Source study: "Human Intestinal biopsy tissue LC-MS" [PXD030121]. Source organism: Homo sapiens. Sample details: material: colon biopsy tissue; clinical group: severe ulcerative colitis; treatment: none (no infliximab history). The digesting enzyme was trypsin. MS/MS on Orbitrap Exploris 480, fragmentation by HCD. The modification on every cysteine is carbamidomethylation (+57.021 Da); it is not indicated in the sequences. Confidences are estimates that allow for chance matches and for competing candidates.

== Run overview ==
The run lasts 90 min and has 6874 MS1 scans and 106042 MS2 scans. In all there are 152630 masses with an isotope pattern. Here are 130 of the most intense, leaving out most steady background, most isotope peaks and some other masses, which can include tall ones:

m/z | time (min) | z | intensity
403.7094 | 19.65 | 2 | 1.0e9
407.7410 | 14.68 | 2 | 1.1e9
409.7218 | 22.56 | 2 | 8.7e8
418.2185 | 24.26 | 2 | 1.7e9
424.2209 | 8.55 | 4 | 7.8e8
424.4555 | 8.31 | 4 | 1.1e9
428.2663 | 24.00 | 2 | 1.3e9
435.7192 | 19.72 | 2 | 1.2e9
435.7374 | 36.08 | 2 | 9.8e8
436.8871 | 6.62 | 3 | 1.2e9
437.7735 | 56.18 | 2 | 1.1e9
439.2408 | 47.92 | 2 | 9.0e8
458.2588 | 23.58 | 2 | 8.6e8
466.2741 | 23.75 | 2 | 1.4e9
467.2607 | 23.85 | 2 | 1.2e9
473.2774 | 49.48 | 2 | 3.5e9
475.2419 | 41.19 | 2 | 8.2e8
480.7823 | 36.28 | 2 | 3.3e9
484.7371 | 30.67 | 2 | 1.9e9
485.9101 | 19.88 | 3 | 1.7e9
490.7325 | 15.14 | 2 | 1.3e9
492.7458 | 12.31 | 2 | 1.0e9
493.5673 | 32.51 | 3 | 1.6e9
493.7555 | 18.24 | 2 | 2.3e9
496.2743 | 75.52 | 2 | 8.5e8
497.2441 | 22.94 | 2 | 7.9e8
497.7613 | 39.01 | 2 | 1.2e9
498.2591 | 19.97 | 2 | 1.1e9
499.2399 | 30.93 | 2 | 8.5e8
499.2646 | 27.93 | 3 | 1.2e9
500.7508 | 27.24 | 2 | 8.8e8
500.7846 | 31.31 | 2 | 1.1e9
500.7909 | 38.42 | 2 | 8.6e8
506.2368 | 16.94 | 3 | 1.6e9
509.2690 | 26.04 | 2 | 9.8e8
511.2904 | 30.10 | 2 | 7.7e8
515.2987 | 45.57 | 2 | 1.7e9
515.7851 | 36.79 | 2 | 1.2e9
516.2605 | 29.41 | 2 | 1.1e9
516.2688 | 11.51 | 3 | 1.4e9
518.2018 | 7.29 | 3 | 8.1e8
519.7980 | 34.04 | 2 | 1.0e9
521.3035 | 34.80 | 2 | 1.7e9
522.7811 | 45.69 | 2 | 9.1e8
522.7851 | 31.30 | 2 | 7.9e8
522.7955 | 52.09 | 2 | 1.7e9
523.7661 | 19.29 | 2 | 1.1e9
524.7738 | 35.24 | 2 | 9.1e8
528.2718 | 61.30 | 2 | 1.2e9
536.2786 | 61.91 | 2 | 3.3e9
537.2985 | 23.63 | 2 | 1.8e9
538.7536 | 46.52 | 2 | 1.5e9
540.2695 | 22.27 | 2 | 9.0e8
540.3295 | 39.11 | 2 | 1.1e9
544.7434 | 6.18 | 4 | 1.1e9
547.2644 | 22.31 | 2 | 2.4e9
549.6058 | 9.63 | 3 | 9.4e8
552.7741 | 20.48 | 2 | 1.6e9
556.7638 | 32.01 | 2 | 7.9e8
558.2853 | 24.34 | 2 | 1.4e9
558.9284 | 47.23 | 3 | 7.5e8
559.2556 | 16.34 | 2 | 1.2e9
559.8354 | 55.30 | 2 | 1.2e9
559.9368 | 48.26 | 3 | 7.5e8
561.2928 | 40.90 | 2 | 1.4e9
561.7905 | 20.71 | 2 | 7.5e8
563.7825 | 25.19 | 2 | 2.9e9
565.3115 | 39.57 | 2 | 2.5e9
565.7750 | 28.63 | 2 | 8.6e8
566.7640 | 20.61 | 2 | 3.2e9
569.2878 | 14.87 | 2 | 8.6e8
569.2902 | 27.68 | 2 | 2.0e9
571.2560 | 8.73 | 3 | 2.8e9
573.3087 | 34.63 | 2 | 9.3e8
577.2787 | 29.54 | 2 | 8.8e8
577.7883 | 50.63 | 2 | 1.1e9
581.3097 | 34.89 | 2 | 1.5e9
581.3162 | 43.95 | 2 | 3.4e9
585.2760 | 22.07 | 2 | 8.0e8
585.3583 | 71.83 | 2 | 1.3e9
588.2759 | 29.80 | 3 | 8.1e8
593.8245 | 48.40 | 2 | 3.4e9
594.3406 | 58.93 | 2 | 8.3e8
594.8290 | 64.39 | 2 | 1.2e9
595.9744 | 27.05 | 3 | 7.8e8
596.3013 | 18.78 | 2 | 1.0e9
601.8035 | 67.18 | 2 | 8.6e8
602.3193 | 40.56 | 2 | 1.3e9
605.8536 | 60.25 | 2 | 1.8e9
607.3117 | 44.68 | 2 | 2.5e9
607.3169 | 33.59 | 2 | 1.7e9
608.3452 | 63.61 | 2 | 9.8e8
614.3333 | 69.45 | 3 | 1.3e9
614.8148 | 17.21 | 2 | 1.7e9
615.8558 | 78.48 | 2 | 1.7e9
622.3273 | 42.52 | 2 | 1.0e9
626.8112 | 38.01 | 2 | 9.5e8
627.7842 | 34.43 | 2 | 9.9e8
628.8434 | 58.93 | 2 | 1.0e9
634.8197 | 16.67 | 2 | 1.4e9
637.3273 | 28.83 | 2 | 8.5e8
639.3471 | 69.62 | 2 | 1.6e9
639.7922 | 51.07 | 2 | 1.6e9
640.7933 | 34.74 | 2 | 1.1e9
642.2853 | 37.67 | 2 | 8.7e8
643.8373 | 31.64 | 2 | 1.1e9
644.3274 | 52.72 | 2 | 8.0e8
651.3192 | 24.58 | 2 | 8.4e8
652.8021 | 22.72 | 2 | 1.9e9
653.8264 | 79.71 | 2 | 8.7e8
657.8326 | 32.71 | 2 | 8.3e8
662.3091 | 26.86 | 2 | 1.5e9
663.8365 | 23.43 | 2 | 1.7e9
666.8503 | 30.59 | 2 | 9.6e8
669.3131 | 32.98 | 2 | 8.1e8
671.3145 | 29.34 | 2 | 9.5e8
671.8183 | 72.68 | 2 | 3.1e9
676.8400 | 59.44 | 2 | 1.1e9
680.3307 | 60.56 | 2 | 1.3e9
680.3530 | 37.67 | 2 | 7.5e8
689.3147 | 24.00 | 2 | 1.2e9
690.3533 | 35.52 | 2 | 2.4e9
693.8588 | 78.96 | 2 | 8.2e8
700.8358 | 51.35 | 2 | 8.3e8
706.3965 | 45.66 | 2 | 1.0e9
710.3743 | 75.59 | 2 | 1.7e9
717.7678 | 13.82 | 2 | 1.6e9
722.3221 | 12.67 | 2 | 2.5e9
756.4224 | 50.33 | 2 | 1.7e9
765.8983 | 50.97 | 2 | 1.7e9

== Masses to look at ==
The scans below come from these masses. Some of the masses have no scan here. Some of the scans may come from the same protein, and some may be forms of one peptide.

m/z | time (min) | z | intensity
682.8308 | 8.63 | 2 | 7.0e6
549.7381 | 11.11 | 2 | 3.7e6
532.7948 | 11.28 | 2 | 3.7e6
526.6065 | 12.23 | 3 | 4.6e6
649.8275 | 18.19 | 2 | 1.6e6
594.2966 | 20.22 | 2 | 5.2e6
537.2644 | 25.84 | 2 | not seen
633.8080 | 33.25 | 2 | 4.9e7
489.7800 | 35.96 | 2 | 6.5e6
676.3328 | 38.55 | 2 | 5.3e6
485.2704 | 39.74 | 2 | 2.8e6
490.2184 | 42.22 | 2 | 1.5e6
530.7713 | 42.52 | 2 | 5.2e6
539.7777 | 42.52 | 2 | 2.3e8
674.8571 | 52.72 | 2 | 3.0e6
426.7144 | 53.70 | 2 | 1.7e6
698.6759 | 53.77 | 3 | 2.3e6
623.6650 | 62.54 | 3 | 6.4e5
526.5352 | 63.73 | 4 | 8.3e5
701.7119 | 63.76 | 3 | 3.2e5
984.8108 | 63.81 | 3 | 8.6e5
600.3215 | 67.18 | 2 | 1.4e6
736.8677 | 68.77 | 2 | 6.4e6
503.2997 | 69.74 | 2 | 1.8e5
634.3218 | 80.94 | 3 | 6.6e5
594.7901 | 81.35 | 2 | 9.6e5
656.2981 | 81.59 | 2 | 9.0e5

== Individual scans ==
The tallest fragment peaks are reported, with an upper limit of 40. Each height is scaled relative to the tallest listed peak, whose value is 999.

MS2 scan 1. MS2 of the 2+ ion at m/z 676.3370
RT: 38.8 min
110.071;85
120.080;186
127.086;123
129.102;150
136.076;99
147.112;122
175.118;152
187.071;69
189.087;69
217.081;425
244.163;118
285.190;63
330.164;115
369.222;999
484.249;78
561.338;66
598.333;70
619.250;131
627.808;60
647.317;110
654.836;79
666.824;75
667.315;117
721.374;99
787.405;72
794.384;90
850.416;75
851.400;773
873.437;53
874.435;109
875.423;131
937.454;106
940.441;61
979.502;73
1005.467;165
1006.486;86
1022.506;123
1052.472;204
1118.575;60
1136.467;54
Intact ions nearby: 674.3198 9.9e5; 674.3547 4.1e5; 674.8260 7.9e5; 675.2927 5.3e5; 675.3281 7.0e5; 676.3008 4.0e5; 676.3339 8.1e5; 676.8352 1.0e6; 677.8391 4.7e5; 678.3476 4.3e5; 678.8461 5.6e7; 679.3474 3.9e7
Possible sequences: {"SEIK(+43.01)GFYDPPR": 0.90}
From: Heterogeneous nuclear ribonucleoprotein H3 (HNRNPH3, P31942)
Identified fragments: 120.080 imm F, 136.076 imm Y, 175.118 y1, 189.087 a2, 217.081 b2, 285.190 internal IK(+43.01), 330.164 b3, 369.222 y3, 484.249 y4, 647.317 y5, 794.384 y6, 851.400 y7, 1005.467 y8-17, 1022.506 y8

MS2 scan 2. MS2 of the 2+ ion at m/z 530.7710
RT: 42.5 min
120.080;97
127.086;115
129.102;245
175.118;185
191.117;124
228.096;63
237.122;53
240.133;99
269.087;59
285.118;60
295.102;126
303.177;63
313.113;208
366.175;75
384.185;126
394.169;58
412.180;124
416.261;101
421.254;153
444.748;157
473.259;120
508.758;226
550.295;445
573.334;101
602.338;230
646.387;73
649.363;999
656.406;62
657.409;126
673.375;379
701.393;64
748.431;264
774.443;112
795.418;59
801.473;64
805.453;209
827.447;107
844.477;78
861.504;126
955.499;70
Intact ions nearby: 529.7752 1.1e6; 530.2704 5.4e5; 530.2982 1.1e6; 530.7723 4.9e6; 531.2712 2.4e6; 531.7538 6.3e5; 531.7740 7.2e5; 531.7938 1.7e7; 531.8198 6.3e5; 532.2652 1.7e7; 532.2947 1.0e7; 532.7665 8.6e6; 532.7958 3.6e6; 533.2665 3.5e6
Possible sequences: {"DGT(-18.01)GVVEFVR": 0.75, "D(-18.01)GTGVVEFVR": 0.15}
Positional isomers that this scan does not fully resolve.
From: Serine/arginine-rich splicing factor 1 (SRSF1, Q07955)
Identified fragments for the first candidate: 120.080 imm F, 175.118 y1, 228.096 a3, 240.133 internal T(-18.01)GV, 285.118 a4, 295.102 b4-18, 313.113 b4, 384.185 a5, 394.169 b5-18, 412.180 b5, 421.254 y3, 444.748 y8^2+, 473.259 y9^2+, 550.295 y4, 649.363 y5, 748.431 y6, 805.453 y7

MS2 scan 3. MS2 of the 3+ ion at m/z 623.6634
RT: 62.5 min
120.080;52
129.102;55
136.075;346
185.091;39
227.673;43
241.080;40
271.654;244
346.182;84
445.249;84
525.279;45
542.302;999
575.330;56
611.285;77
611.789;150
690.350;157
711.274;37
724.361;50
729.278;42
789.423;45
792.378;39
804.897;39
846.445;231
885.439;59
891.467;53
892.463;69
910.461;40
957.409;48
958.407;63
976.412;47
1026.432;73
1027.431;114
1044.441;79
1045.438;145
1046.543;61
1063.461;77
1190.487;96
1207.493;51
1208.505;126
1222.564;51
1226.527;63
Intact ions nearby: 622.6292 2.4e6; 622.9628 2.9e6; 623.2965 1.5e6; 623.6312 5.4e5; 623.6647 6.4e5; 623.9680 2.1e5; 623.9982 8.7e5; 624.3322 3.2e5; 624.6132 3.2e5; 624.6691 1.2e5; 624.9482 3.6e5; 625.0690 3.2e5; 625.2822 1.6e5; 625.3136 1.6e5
Possible sequences: {"PKPSAQDVSLGVDWLTR": 0.90}
From: Matrix metalloproteinase-25 (MMP25, Q9NPA2)
Identified fragments: 575.330 y4, 690.350 y5, 724.361 b7, 789.423 y6, 846.445 y7, 910.461 b9

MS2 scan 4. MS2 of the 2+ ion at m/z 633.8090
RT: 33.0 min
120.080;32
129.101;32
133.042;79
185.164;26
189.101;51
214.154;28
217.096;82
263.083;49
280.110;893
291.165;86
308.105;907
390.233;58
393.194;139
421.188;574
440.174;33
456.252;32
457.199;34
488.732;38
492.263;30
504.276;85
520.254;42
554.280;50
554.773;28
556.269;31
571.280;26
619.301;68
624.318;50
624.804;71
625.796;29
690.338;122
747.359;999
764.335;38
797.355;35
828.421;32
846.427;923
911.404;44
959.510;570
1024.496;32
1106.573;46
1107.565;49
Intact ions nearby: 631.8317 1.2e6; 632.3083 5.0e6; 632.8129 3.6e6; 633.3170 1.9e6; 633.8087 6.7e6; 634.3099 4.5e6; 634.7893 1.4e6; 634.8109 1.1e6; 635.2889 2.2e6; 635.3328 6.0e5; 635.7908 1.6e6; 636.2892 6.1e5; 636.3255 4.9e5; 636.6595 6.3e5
Possible sequences: {"CFIVGADNVGSK": 0.99}
From: Large ribosomal subunit protein uL10 (RPLP0, P05388) (or a close relative)
Identified fragments: 120.080 imm F, 129.101 y1-18, 133.042 a1, 280.110 a2, 291.165 y3, 308.105 b2, 390.233 y4, 393.194 a3, 421.188 b3, 492.263 a4, 504.276 y5, 520.254 b4, 619.301 y6, 624.804 precursor-18^2+, 690.338 y7, 747.359 y8, 828.421 y9-18, 846.427 y9, 959.510 y10, 1106.573 y11

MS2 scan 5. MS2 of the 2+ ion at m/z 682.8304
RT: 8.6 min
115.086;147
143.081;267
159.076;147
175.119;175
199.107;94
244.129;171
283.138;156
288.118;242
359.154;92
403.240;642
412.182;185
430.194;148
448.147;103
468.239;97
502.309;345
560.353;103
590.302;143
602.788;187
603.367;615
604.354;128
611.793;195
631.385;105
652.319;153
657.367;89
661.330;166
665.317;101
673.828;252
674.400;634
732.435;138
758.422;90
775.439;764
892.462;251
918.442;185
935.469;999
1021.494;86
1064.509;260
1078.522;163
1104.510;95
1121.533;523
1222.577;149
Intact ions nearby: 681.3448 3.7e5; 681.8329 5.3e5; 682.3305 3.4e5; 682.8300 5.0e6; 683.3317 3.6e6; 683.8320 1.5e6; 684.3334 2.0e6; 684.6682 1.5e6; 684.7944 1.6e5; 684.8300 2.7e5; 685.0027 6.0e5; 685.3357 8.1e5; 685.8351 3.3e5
Possible sequences: {"AATGECTATVGK(+43.01)R": 0.90}
From: Kininogen-1 (KNG1, P01042)
Identified fragments: 115.086 a2, 143.081 b2, 159.076 internal TG, 175.119 y1, 244.129 b3, 283.138 b4-18, 288.118 internal TGE, 359.154 internal ATGE, 403.240 y3, 412.182 b5-18, 430.194 b5, 448.147 internal TGEC, 468.239 y8^2+, 502.309 y4, 602.788 y11-18^2+, 611.793 y11^2+, 657.367 y6-17, 673.828 precursor-18^2+, 758.422 y7-17, 775.439 y7, 918.442 y8-17, 935.469 y8, 1064.509 y9, 1104.510 y10-17, 1121.533 y10, 1222.577 y11

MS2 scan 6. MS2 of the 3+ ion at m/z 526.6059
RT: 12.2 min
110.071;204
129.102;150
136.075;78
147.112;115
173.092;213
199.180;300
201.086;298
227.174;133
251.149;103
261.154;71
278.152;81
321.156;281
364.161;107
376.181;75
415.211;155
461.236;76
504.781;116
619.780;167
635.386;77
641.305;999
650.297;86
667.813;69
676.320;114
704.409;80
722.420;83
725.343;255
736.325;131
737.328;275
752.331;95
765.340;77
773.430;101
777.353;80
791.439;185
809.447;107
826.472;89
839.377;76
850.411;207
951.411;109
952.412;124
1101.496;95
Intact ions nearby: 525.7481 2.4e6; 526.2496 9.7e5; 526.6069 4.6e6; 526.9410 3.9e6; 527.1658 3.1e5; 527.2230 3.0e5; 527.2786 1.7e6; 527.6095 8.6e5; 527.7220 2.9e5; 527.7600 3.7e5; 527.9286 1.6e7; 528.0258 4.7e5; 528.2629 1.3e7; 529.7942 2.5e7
Possible sequences: {"LILHGTSSQPEHMK": 0.99}
From: Neuroendocrine convertase 1 (PCSK1, P29120)
Identified fragments: 110.071 imm H, 129.102 y1-18, 147.112 y1, 199.180 a2, 227.174 b2, 251.149 internal LH, 278.152 y2, 321.156 y5^2+, 364.161 internal PEH, 376.181 y6-18^2+, 415.211 y3, 619.780 y11^2+, 635.386 b6, 641.305 y5, 667.813 y12-17^2+, 676.320 y12^2+, 704.409 b7-18, 722.420 b7, 752.331 y6-17, 791.439 b8-18, 809.447 b8, 1101.496 y10

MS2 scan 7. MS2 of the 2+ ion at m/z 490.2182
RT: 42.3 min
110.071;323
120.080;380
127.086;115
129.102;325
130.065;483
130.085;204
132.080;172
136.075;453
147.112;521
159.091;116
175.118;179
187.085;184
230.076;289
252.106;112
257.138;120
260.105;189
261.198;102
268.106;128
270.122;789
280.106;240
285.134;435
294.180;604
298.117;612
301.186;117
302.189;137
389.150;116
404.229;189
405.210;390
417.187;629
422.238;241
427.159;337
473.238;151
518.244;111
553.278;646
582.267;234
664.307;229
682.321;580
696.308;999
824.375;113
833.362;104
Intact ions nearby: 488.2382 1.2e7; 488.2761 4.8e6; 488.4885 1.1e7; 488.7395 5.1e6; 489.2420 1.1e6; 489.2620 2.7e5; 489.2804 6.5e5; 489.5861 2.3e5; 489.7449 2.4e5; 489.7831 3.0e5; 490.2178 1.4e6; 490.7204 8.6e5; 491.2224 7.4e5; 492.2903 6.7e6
Possible sequences: {"(-18.01)-EWEMQFK": 0.70, "another sequence or form": 0.30}
From: Membrane-associated progesterone receptor component 2 (PGRMC2, O15173), if the peptide is right
Identified fragments: 120.080 imm F, 129.102 y1-18, 130.085 y1-17, 147.112 y1, 159.091 imm W, 260.105 internal MQ, 270.122 a2, 280.106 b2-18, 294.180 y2, 298.117 b2, 389.150 internal EMQ, 404.229 y3-18, 405.210 y3-17, 422.238 y3, 427.159 b3, 553.278 y4, 664.307 y5-18, 682.321 y5

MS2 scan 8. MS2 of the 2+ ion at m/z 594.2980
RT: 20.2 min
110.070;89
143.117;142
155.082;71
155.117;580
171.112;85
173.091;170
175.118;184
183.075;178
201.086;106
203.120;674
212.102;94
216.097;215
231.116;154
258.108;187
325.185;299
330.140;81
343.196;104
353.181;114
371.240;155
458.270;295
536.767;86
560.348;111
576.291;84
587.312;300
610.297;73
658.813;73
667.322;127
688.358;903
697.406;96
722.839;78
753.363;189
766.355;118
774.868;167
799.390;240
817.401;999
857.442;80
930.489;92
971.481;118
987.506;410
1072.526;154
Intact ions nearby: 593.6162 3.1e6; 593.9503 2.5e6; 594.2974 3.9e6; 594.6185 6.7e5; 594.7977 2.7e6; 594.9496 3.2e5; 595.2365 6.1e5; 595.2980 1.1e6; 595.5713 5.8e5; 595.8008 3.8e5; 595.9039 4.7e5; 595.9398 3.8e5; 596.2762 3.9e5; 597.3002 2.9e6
Possible sequences: {"EAGLETESPVR": 0.99}
From: Peptidyl-prolyl cis-trans isomerase FKBP11 (FKBP11, Q9NYL4)
Identified fragments: 143.117 internal GL-28, 171.112 internal GL, 173.091 a2, 175.118 y1, 183.075 b2-18, 201.086 b2, 258.108 b3, 353.181 b4-18, 371.240 y3, 458.270 y4, 587.312 y5, 688.358 y6, 799.390 y7-18, 817.401 y7, 930.489 y8, 987.506 y9

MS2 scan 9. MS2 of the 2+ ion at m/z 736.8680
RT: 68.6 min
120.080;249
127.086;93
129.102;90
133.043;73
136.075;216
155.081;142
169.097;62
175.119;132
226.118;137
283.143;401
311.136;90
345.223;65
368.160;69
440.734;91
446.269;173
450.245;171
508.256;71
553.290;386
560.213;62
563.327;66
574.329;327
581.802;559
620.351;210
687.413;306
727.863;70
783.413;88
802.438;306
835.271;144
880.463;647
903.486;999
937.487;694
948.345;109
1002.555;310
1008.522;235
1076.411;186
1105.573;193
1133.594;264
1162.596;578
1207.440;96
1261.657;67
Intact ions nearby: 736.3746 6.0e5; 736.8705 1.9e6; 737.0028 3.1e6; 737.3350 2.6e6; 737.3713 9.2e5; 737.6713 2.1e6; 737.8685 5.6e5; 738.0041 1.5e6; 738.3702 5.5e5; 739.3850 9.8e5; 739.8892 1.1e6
Possible sequences: {"FYGPAGPYGIFAGR": 0.99}
From: Membrane-associated progesterone receptor component 2 (PGRMC2, O15173)
Identified fragments: 120.080 imm F, 127.086 internal GP-28, 136.075 imm Y, 155.081 internal GP, 169.097 internal PA, 175.119 y1, 226.118 internal GPA, 283.143 a2, 311.136 b2, 368.160 b3, 440.734 y8^2+, 450.245 y4, 553.290 y11^2+, 563.327 y5, 581.802 y12^2+, 620.351 y6, 727.863 precursor-18^2+, 783.413 y7, 880.463 y8, 937.487 y9, 1008.522 y10, 1105.573 y11, 1162.596 y12

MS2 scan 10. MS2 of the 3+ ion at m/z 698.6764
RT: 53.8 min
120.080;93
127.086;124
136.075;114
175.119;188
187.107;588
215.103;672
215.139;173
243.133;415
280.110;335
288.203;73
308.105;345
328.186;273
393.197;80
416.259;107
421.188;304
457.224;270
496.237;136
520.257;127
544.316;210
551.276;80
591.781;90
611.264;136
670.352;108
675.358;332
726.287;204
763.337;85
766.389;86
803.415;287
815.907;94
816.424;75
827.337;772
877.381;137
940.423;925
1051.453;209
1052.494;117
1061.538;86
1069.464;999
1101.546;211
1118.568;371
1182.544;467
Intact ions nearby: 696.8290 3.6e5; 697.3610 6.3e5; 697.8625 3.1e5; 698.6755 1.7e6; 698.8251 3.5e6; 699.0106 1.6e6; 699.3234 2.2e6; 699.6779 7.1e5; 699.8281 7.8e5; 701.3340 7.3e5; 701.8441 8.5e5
Compared with scan 4, this peptide measures about 827.40 Da heavier. The peaks in common include scan 4's b2, b3 and b4. Shifted by that mass: that scan's y3 to 1118.568 (y9 here).
Possible sequences: {"CFIVGADNVGSK(+43.01)QMQQIR": 0.90}
From: Large ribosomal subunit protein uL10 (RPLP0, P05388) (or a close relative)
Identified fragments: 120.080 imm F, 175.119 y1, 280.110 a2, 288.203 y2, 308.105 b2, 393.197 a3, 416.259 y3, 421.188 b3, 520.257 b4, 544.316 y4, 551.276 y9-17^2+, 675.358 y5, 763.337 b7, 803.415 y6, 877.381 b8, 1061.538 y8, 1101.546 y9-17, 1118.568 y9

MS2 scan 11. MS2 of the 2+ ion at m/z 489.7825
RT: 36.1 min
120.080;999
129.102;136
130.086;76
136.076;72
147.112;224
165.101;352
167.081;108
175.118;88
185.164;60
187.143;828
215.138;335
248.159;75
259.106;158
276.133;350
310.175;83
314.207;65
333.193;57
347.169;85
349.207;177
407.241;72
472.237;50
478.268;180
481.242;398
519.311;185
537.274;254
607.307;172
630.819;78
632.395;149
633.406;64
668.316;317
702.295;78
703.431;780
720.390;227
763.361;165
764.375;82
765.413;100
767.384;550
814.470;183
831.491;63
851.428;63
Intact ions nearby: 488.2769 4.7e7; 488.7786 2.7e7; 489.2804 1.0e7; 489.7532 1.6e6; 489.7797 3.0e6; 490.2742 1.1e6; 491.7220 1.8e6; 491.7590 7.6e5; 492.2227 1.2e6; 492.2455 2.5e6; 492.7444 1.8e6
Possible sequences: {"FQALGITTK": 0.99}
From: Large ribosomal subunit protein uL10 (RPLP0, P05388) (or a close relative)
Identified fragments: 120.080 imm F, 129.102 y1-18, 130.086 y1-17, 147.112 y1, 187.143 internal IT-28, 215.138 internal IT, 248.159 y2, 259.106 b2-17, 276.133 b2, 347.169 b3, 349.207 y3, 407.241 y8-18^2+, 519.311 y5, 632.395 y6, 703.431 y7, 814.470 y8-17, 831.491 y8

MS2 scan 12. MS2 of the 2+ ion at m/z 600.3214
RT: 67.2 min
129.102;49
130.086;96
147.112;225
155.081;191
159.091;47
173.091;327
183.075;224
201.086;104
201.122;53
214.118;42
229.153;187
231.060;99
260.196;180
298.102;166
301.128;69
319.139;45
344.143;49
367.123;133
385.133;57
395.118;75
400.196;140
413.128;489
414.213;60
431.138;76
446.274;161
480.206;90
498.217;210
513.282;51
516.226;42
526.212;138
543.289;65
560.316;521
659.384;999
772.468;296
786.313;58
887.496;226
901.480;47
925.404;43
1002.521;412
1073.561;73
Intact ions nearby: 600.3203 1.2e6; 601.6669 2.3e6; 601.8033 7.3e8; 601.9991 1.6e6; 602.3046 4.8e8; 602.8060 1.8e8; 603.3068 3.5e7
Possible sequences: {"VAQLDQLLHY": 0.60, "another sequence or form": 0.40}
From: Secretogranin-1 (CHGB, P05060), if the peptide is right
Identified fragments: 301.128 y2-18, 319.139 y2, 414.213 y3-18, 901.480 y7

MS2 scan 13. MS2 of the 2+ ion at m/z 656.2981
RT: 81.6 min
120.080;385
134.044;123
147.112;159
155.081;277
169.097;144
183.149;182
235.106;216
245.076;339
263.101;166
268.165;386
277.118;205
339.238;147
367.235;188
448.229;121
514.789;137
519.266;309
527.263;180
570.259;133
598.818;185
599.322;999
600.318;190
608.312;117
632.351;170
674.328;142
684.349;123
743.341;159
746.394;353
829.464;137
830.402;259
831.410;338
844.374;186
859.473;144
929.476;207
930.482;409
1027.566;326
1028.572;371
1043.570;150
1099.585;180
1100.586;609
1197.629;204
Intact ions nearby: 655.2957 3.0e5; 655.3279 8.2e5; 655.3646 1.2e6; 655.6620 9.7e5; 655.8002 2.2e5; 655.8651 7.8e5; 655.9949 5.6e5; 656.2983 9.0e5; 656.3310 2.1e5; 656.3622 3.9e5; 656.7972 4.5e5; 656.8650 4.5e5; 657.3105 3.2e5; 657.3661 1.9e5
Possible sequences: {"GGPPFAFVEFED": 0.70, "another sequence or form": 0.30}
From: Serine/arginine-rich splicing factor 1 (SRSF1, Q07955), if the peptide is right
Identified fragments: 120.080 imm F, 134.044 y1, 245.076 y2-18, 527.263 b6, 674.328 b7

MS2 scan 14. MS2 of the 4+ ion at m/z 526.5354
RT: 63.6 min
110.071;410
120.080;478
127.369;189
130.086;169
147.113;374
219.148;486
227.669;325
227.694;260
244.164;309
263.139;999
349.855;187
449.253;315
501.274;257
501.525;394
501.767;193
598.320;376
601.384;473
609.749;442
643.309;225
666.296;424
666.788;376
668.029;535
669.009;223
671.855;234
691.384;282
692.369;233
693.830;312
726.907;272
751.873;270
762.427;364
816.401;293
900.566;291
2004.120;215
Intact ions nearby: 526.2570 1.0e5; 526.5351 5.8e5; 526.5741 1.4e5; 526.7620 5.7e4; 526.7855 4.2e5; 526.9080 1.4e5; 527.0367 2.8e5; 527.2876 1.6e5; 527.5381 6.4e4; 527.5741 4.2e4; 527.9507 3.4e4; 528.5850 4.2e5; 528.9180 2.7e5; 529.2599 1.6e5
Possible sequences: {"TPLHMAASEGHASIVEVLLK": 0.90}
From: GA-binding protein subunit beta-1 (GABPB1, Q06547)
Identified fragments: 110.071 imm H, 130.086 y1-17, 147.113 y1, 449.253 b4, 501.274 y19^4+, 501.525 y19^4+ isotope, 601.384 y5, 668.029 y19^3+, 691.384 y13^2+, 726.907 y14^2+, 751.873 b15^2+, 762.427 y15^2+, 816.401 b16^2+, 900.566 y8

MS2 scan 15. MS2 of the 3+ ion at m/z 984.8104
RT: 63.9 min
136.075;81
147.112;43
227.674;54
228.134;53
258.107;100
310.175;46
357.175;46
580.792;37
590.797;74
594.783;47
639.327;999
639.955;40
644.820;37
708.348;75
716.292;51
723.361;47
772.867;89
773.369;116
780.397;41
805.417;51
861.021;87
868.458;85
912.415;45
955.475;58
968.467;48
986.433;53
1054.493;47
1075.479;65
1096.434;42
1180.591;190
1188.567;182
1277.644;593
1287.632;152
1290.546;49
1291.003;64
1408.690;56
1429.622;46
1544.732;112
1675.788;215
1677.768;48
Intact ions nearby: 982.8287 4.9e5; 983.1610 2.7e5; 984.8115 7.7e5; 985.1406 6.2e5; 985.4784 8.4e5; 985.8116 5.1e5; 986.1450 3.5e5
Possible sequences: {"VSGDYGHPVYIVQEMPPQSPANIYYK": 0.99}
From: Ephrin-B2 (EFNB2, P52799) (or a close relative)
Identified fragments: 136.075 imm Y, 147.112 y1, 228.134 internal VQ, 258.107 internal QE, 310.175 y2, 357.175 internal VQE, 590.797 y10^2+, 594.783 b11^2+, 639.327 y11^2+, 708.348 b13^2+, 716.292 b7, 772.867 b14^2+, 773.369 b14^2+ isotope, 868.458 y7, 912.415 b9, 955.475 y8, 1075.479 b10, 1180.591 y10, 1188.567 b11, 1277.644 y11, 1287.632 b12, 1408.690 y12, 1544.732 b14, 1675.788 b15

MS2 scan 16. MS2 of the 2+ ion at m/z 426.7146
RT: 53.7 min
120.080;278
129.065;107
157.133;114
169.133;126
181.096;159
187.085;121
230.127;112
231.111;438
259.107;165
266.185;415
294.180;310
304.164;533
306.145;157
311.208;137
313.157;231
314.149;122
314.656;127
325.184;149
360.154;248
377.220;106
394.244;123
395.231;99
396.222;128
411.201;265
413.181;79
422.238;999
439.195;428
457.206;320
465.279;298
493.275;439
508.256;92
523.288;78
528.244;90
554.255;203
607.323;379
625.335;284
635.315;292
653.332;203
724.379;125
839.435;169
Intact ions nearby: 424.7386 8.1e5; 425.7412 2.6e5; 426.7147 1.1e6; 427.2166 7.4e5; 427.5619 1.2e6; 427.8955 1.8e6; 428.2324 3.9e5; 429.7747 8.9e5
Possible sequences: {"EVMAQFK": 0.80, "another sequence or form": 0.20}
From: NACHT, LRR and PYD domains-containing protein 2 (NLRP2, Q9NX02), if the peptide is right
Identified fragments: 120.080 imm F, 294.180 y2, 360.154 b3, 413.181 b4-18, 422.238 y3, 493.275 y4

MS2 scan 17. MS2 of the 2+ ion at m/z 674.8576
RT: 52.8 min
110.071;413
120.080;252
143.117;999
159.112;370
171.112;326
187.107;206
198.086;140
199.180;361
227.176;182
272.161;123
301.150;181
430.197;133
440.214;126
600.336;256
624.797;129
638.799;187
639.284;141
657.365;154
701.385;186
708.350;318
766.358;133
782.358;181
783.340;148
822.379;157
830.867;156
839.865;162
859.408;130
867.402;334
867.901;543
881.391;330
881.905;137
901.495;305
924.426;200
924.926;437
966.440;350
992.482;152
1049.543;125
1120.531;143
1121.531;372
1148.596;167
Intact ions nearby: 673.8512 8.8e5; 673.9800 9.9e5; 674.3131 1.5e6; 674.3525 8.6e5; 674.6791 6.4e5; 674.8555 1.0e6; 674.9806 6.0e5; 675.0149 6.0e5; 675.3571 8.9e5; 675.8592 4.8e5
Possible sequences: {"SVNFSLTPNEIK": 0.90}
From: Microtubule-associated protein 1B (MAP1B, P46821)
Identified fragments: 120.080 imm F, 159.112 a2, 187.107 b2, 301.150 b3, 600.336 y5, 701.385 y6, 901.495 y8

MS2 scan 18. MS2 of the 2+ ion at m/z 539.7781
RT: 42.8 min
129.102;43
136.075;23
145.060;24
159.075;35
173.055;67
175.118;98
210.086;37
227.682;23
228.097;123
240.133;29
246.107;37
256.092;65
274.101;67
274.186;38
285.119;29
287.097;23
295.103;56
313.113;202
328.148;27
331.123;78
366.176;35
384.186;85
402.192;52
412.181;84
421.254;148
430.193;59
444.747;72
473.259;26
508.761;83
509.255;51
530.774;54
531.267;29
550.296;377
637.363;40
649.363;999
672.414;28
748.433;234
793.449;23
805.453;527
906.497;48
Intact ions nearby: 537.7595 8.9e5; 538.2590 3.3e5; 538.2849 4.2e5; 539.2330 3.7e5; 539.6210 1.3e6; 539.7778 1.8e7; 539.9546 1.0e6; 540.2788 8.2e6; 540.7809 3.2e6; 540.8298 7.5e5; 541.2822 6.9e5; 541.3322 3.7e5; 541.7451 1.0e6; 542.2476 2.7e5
Possible sequences: {"DGTGVVEFVR": 0.99}
From: Serine/arginine-rich splicing factor 1 (SRSF1, Q07955)
Identified fragments: 145.060 a2, 159.075 internal GT, 173.055 b2, 175.118 y1, 246.107 a3, 256.092 b3-18, 274.101 b3, 274.186 y2, 313.113 b4-18, 331.123 b4, 412.181 b5-18, 421.254 y3, 430.193 b5, 444.747 y8-18^2+, 473.259 y9-18^2+, 530.774 precursor-18^2+, 531.267 precursor-17^2+, 550.296 y4, 649.363 y5, 748.433 y6, 805.453 y7, 906.497 y8

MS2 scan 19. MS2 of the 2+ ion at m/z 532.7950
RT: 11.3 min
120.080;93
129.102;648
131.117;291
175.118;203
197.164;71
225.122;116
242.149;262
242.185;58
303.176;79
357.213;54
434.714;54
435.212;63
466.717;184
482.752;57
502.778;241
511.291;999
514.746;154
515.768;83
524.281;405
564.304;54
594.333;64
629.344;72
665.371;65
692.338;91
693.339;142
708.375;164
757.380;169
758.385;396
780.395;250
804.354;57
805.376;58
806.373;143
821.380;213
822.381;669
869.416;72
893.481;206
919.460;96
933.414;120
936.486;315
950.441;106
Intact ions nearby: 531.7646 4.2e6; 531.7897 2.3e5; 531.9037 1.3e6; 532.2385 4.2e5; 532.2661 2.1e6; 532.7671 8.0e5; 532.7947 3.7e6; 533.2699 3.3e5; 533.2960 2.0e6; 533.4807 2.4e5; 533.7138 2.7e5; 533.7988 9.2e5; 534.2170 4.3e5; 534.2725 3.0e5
Possible sequences: {"KLDNTK(+43.01)FR": 0.85, "another sequence or form": 0.15}
From: Serine/arginine-rich splicing factor 1 (SRSF1, Q07955)
Identified fragments: 120.080 imm F, 175.118 y1, 242.185 b2, 357.213 b3, 524.281 precursor-17^2+, 594.333 y4, 708.375 y5, 806.373 y6-17, 919.460 y7-17, 936.486 y7

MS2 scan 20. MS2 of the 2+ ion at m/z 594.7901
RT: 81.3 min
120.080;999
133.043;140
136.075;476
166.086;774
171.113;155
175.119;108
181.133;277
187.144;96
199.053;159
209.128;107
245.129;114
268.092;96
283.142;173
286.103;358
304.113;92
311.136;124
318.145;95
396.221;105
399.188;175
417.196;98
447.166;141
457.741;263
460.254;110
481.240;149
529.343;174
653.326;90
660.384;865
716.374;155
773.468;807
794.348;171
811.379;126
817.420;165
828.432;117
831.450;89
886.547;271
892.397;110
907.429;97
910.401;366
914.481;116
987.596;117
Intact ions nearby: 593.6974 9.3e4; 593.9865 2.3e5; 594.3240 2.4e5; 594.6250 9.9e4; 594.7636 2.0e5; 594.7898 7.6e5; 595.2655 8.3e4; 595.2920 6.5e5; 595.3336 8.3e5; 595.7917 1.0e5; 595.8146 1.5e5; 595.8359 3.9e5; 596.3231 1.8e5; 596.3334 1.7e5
Compared with scan 9, the neutral mass is about 284.16 Da lighter. Recurring here: that scan's b2. Shifted by that mass: that scan's y4 to 166.086 (y1 here), y9 to 653.326 (y6 here).
Possible sequences: {"FYGPAGPYGIF": 0.65, "another sequence or form": 0.35}
From: Membrane-associated progesterone receptor component 2 (PGRMC2, O15173), if the peptide is right
Identified fragments: 120.080 imm F, 136.075 imm Y, 166.086 y1, 283.142 a2, 311.136 b2, 318.145 internal YGP, 653.326 y6, 892.397 b9-18, 910.401 b9

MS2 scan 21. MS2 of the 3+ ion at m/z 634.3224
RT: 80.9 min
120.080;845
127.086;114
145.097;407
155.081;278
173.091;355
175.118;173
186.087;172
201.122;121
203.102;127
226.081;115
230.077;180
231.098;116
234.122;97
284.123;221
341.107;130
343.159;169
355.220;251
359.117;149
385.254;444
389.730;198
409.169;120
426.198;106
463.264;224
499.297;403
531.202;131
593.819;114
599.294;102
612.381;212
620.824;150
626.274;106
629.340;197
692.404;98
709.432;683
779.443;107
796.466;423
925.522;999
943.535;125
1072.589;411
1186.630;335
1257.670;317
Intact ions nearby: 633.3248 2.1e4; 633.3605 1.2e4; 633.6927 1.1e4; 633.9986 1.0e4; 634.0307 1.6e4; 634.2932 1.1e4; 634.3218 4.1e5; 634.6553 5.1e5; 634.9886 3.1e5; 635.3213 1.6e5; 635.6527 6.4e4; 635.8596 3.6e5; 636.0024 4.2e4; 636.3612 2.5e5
Possible sequences: unidentified

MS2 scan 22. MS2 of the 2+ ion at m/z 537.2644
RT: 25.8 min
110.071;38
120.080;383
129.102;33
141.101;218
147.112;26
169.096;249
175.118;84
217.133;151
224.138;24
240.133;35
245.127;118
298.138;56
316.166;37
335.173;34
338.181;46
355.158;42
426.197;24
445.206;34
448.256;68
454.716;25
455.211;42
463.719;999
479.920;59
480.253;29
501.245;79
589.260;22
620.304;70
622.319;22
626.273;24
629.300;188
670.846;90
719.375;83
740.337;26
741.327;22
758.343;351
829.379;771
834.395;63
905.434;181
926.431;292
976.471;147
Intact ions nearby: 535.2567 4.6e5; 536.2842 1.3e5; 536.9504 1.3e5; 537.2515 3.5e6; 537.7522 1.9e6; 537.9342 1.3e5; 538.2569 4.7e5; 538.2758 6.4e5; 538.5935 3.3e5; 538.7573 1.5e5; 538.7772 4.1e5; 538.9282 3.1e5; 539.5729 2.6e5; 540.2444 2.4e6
Possible sequences: {"PAADVGDIGMK": 0.99}
From: Sialic acid-binding Ig-like lectin 7 (SIGLEC7, Q9Y286)
Identified fragments: 129.102 y1-18, 141.101 a2, 147.112 y1, 169.096 b2, 240.133 b3, 335.173 y3, 355.158 b4, 448.256 y4, 620.304 y6, 626.273 b7, 719.375 y7, 834.395 y8, 905.434 y9, 976.471 y10

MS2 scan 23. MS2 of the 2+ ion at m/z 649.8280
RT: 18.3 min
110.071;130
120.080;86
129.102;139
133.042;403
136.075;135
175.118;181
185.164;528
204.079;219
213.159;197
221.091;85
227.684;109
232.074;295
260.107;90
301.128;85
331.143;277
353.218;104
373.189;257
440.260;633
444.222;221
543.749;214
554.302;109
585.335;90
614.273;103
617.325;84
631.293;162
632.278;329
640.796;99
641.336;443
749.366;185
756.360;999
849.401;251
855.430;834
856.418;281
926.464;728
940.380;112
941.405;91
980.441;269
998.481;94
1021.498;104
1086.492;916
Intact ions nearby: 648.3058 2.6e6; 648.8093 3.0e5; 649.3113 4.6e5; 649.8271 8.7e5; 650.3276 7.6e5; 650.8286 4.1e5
Possible sequences: {"LVCAVDSNPPAR": 0.99}
From: Sialic acid-binding Ig-like lectin 7 (SIGLEC7, Q9Y286) (or a close relative)
Identified fragments: 133.042 imm C(cam), 175.118 y1, 185.164 a2, 204.079 internal CA-28, 213.159 b2, 232.074 internal CA, 260.107 internal VC, 331.143 internal VCA, 373.189 b3, 440.260 y4, 444.222 b4, 543.749 y10^2+, 554.302 y5, 641.336 y6, 756.360 y7, 855.430 y8, 926.464 y9, 1086.492 y10

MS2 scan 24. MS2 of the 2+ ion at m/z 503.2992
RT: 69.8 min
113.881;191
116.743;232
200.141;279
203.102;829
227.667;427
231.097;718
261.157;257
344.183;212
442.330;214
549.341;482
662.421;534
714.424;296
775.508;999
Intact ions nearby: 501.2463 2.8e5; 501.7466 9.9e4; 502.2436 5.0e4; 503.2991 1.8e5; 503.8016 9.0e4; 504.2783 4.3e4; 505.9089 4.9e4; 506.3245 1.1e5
Possible sequences: {"TELIFALAK": 0.75, "TELLFAALK": 0.05, "another sequence or form": 0.20}
The fragments do not clearly separate these candidates.
From: Clathrin heavy chain 1 (CLTC, Q00610) (or a close relative), if the peptide is right
Identified fragments for the first candidate: 200.141 y2-18, 203.102 a2, 231.097 b2, 344.183 b3, 549.341 y5, 662.421 y6, 775.508 y7

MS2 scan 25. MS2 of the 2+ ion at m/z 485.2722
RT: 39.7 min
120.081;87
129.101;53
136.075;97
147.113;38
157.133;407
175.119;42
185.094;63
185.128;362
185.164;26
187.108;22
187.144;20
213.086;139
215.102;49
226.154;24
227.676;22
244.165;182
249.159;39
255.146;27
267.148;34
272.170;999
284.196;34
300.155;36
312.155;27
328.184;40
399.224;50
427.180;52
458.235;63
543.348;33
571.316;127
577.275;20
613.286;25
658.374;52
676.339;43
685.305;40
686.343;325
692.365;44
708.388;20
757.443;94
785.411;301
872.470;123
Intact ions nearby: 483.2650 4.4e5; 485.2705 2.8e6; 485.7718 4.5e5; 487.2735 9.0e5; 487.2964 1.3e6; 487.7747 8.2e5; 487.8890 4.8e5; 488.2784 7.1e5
Possible sequences: {"ALVDLADPR": 0.99}
From: Neuroendocrine convertase 1 (PCSK1, P29120)
Identified fragments: 157.133 a2, 175.119 y1, 185.128 b2, 187.108 internal VD-28, 213.086 internal DP, 215.102 internal VD, 255.146 y2-17, 272.170 y2, 284.196 b3, 300.155 internal DLA, 328.184 internal LVD, 399.224 b4, 458.235 y4, 571.316 y5, 686.343 y6, 785.411 y7

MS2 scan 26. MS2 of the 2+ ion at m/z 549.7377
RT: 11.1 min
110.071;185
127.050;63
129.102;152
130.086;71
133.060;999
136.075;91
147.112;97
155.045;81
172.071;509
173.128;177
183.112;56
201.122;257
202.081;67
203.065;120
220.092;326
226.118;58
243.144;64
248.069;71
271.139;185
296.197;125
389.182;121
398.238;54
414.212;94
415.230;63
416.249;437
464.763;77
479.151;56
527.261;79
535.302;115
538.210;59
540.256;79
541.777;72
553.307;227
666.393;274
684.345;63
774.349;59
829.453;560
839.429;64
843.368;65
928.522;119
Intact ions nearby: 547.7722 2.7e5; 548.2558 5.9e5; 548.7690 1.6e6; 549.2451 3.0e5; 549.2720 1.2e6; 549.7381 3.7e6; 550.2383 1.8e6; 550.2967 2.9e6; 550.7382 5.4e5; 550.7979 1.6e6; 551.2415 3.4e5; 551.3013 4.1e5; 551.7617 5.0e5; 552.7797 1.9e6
Possible sequences: {"VTISCSGSSSN": 0.90}
From: Immunoglobulin lambda variable 1-47 (IGLV1-47, P01700) (or a close relative)
Identified fragments: 133.060 y1, 173.128 a2, 183.112 b2-18, 201.122 b2, 202.081 y2-18, 203.065 y2-17, 220.092 y2, 296.197 b3-18, 538.210 y6, 774.349 b8-18

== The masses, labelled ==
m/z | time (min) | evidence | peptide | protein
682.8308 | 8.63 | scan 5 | AATGECTATVGK(+43.01)R | KNG1
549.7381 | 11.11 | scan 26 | VTISCSGSSSN | IGLV1-47 (or a close relative)
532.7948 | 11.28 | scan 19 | KLDNTK(+43.01)FR | SRSF1
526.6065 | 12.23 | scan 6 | LILHGTSSQPEHMK | PCSK1
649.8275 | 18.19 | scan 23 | LVCAVDSNPPAR | SIGLEC7 (or a close relative)
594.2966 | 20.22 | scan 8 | EAGLETESPVR | FKBP11
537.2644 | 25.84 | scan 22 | PAADVGDIGMK | SIGLEC7
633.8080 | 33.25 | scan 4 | CFIVGADNVGSK | RPLP0 (or a close relative)
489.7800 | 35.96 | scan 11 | FQALGITTK | RPLP0 (or a close relative)
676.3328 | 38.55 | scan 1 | SEIK(+43.01)GFYDPPR | HNRNPH3
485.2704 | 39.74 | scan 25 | ALVDLADPR | PCSK1
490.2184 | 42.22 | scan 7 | (-18.01)-EWEMQFK (uncertain) | PGRMC2, if the peptide is right
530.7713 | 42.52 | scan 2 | DGT(-18.01)GVVEFVR (site uncertain) | SRSF1
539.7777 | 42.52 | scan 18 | DGTGVVEFVR | SRSF1
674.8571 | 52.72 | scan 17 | SVNFSLTPNEIK | MAP1B
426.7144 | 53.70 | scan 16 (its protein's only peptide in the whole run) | EVMAQFK (uncertain) | NLRP2, if the peptide is right (rests on one peptide)
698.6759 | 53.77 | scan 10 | CFIVGADNVGSK(+43.01)QMQQIR | RPLP0 (or a close relative)
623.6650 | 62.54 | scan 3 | PKPSAQDVSLGVDWLTR | MMP25
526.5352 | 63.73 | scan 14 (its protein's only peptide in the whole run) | TPLHMAASEGHASIVEVLLK | GABPB1 (rests on one peptide)
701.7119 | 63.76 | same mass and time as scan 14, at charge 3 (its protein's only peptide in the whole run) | TPLHMAASEGHASIVEVLLK | GABPB1 (rests on one peptide)
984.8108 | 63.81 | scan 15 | VSGDYGHPVYIVQEMPPQSPANIYYK | EFNB2 (or a close relative)
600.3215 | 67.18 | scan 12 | VAQLDQLLHY (uncertain) | CHGB, if the peptide is right
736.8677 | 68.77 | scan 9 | FYGPAGPYGIFAGR | PGRMC2
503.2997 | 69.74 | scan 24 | TELIFALAK (uncertain) | CLTC (or a close relative), if the peptide is right
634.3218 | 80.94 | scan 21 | unknown | -
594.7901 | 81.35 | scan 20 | FYGPAGPYGIF (uncertain) | PGRMC2, if the peptide is right
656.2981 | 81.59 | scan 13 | GGPPFAFVEFED (uncertain) | SRSF1, if the peptide is right

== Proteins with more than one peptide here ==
- Scans 2, 18 and 19: 2 peptides of Serine/arginine-rich splicing factor 1 (SRSF1, Q07955). These scans cover residues 155-164 and 174-181 of its 248 residues. Scan 13 may belong here too.
- Scans 4, 10 and 11: 3 peptides of Large ribosomal subunit protein uL10 (RPLP0, P05388). These scans cover residues 27-44 and 138-146 of its 317 residues. Each could also come from a close relative.
- Scans 6 and 25: 2 peptides of Neuroendocrine convertase 1 (PCSK1, P29120). These scans cover residues 448-456 and 589-602 of its 753 residues.
- Scans 22 and 23: 2 peptides of Sialic acid-binding Ig-like lectin 7 (SIGLEC7, Q9Y286). These scans cover residues 274-285 and 386-396 of its 467 residues. 1 of the peptides could also come from a close relative.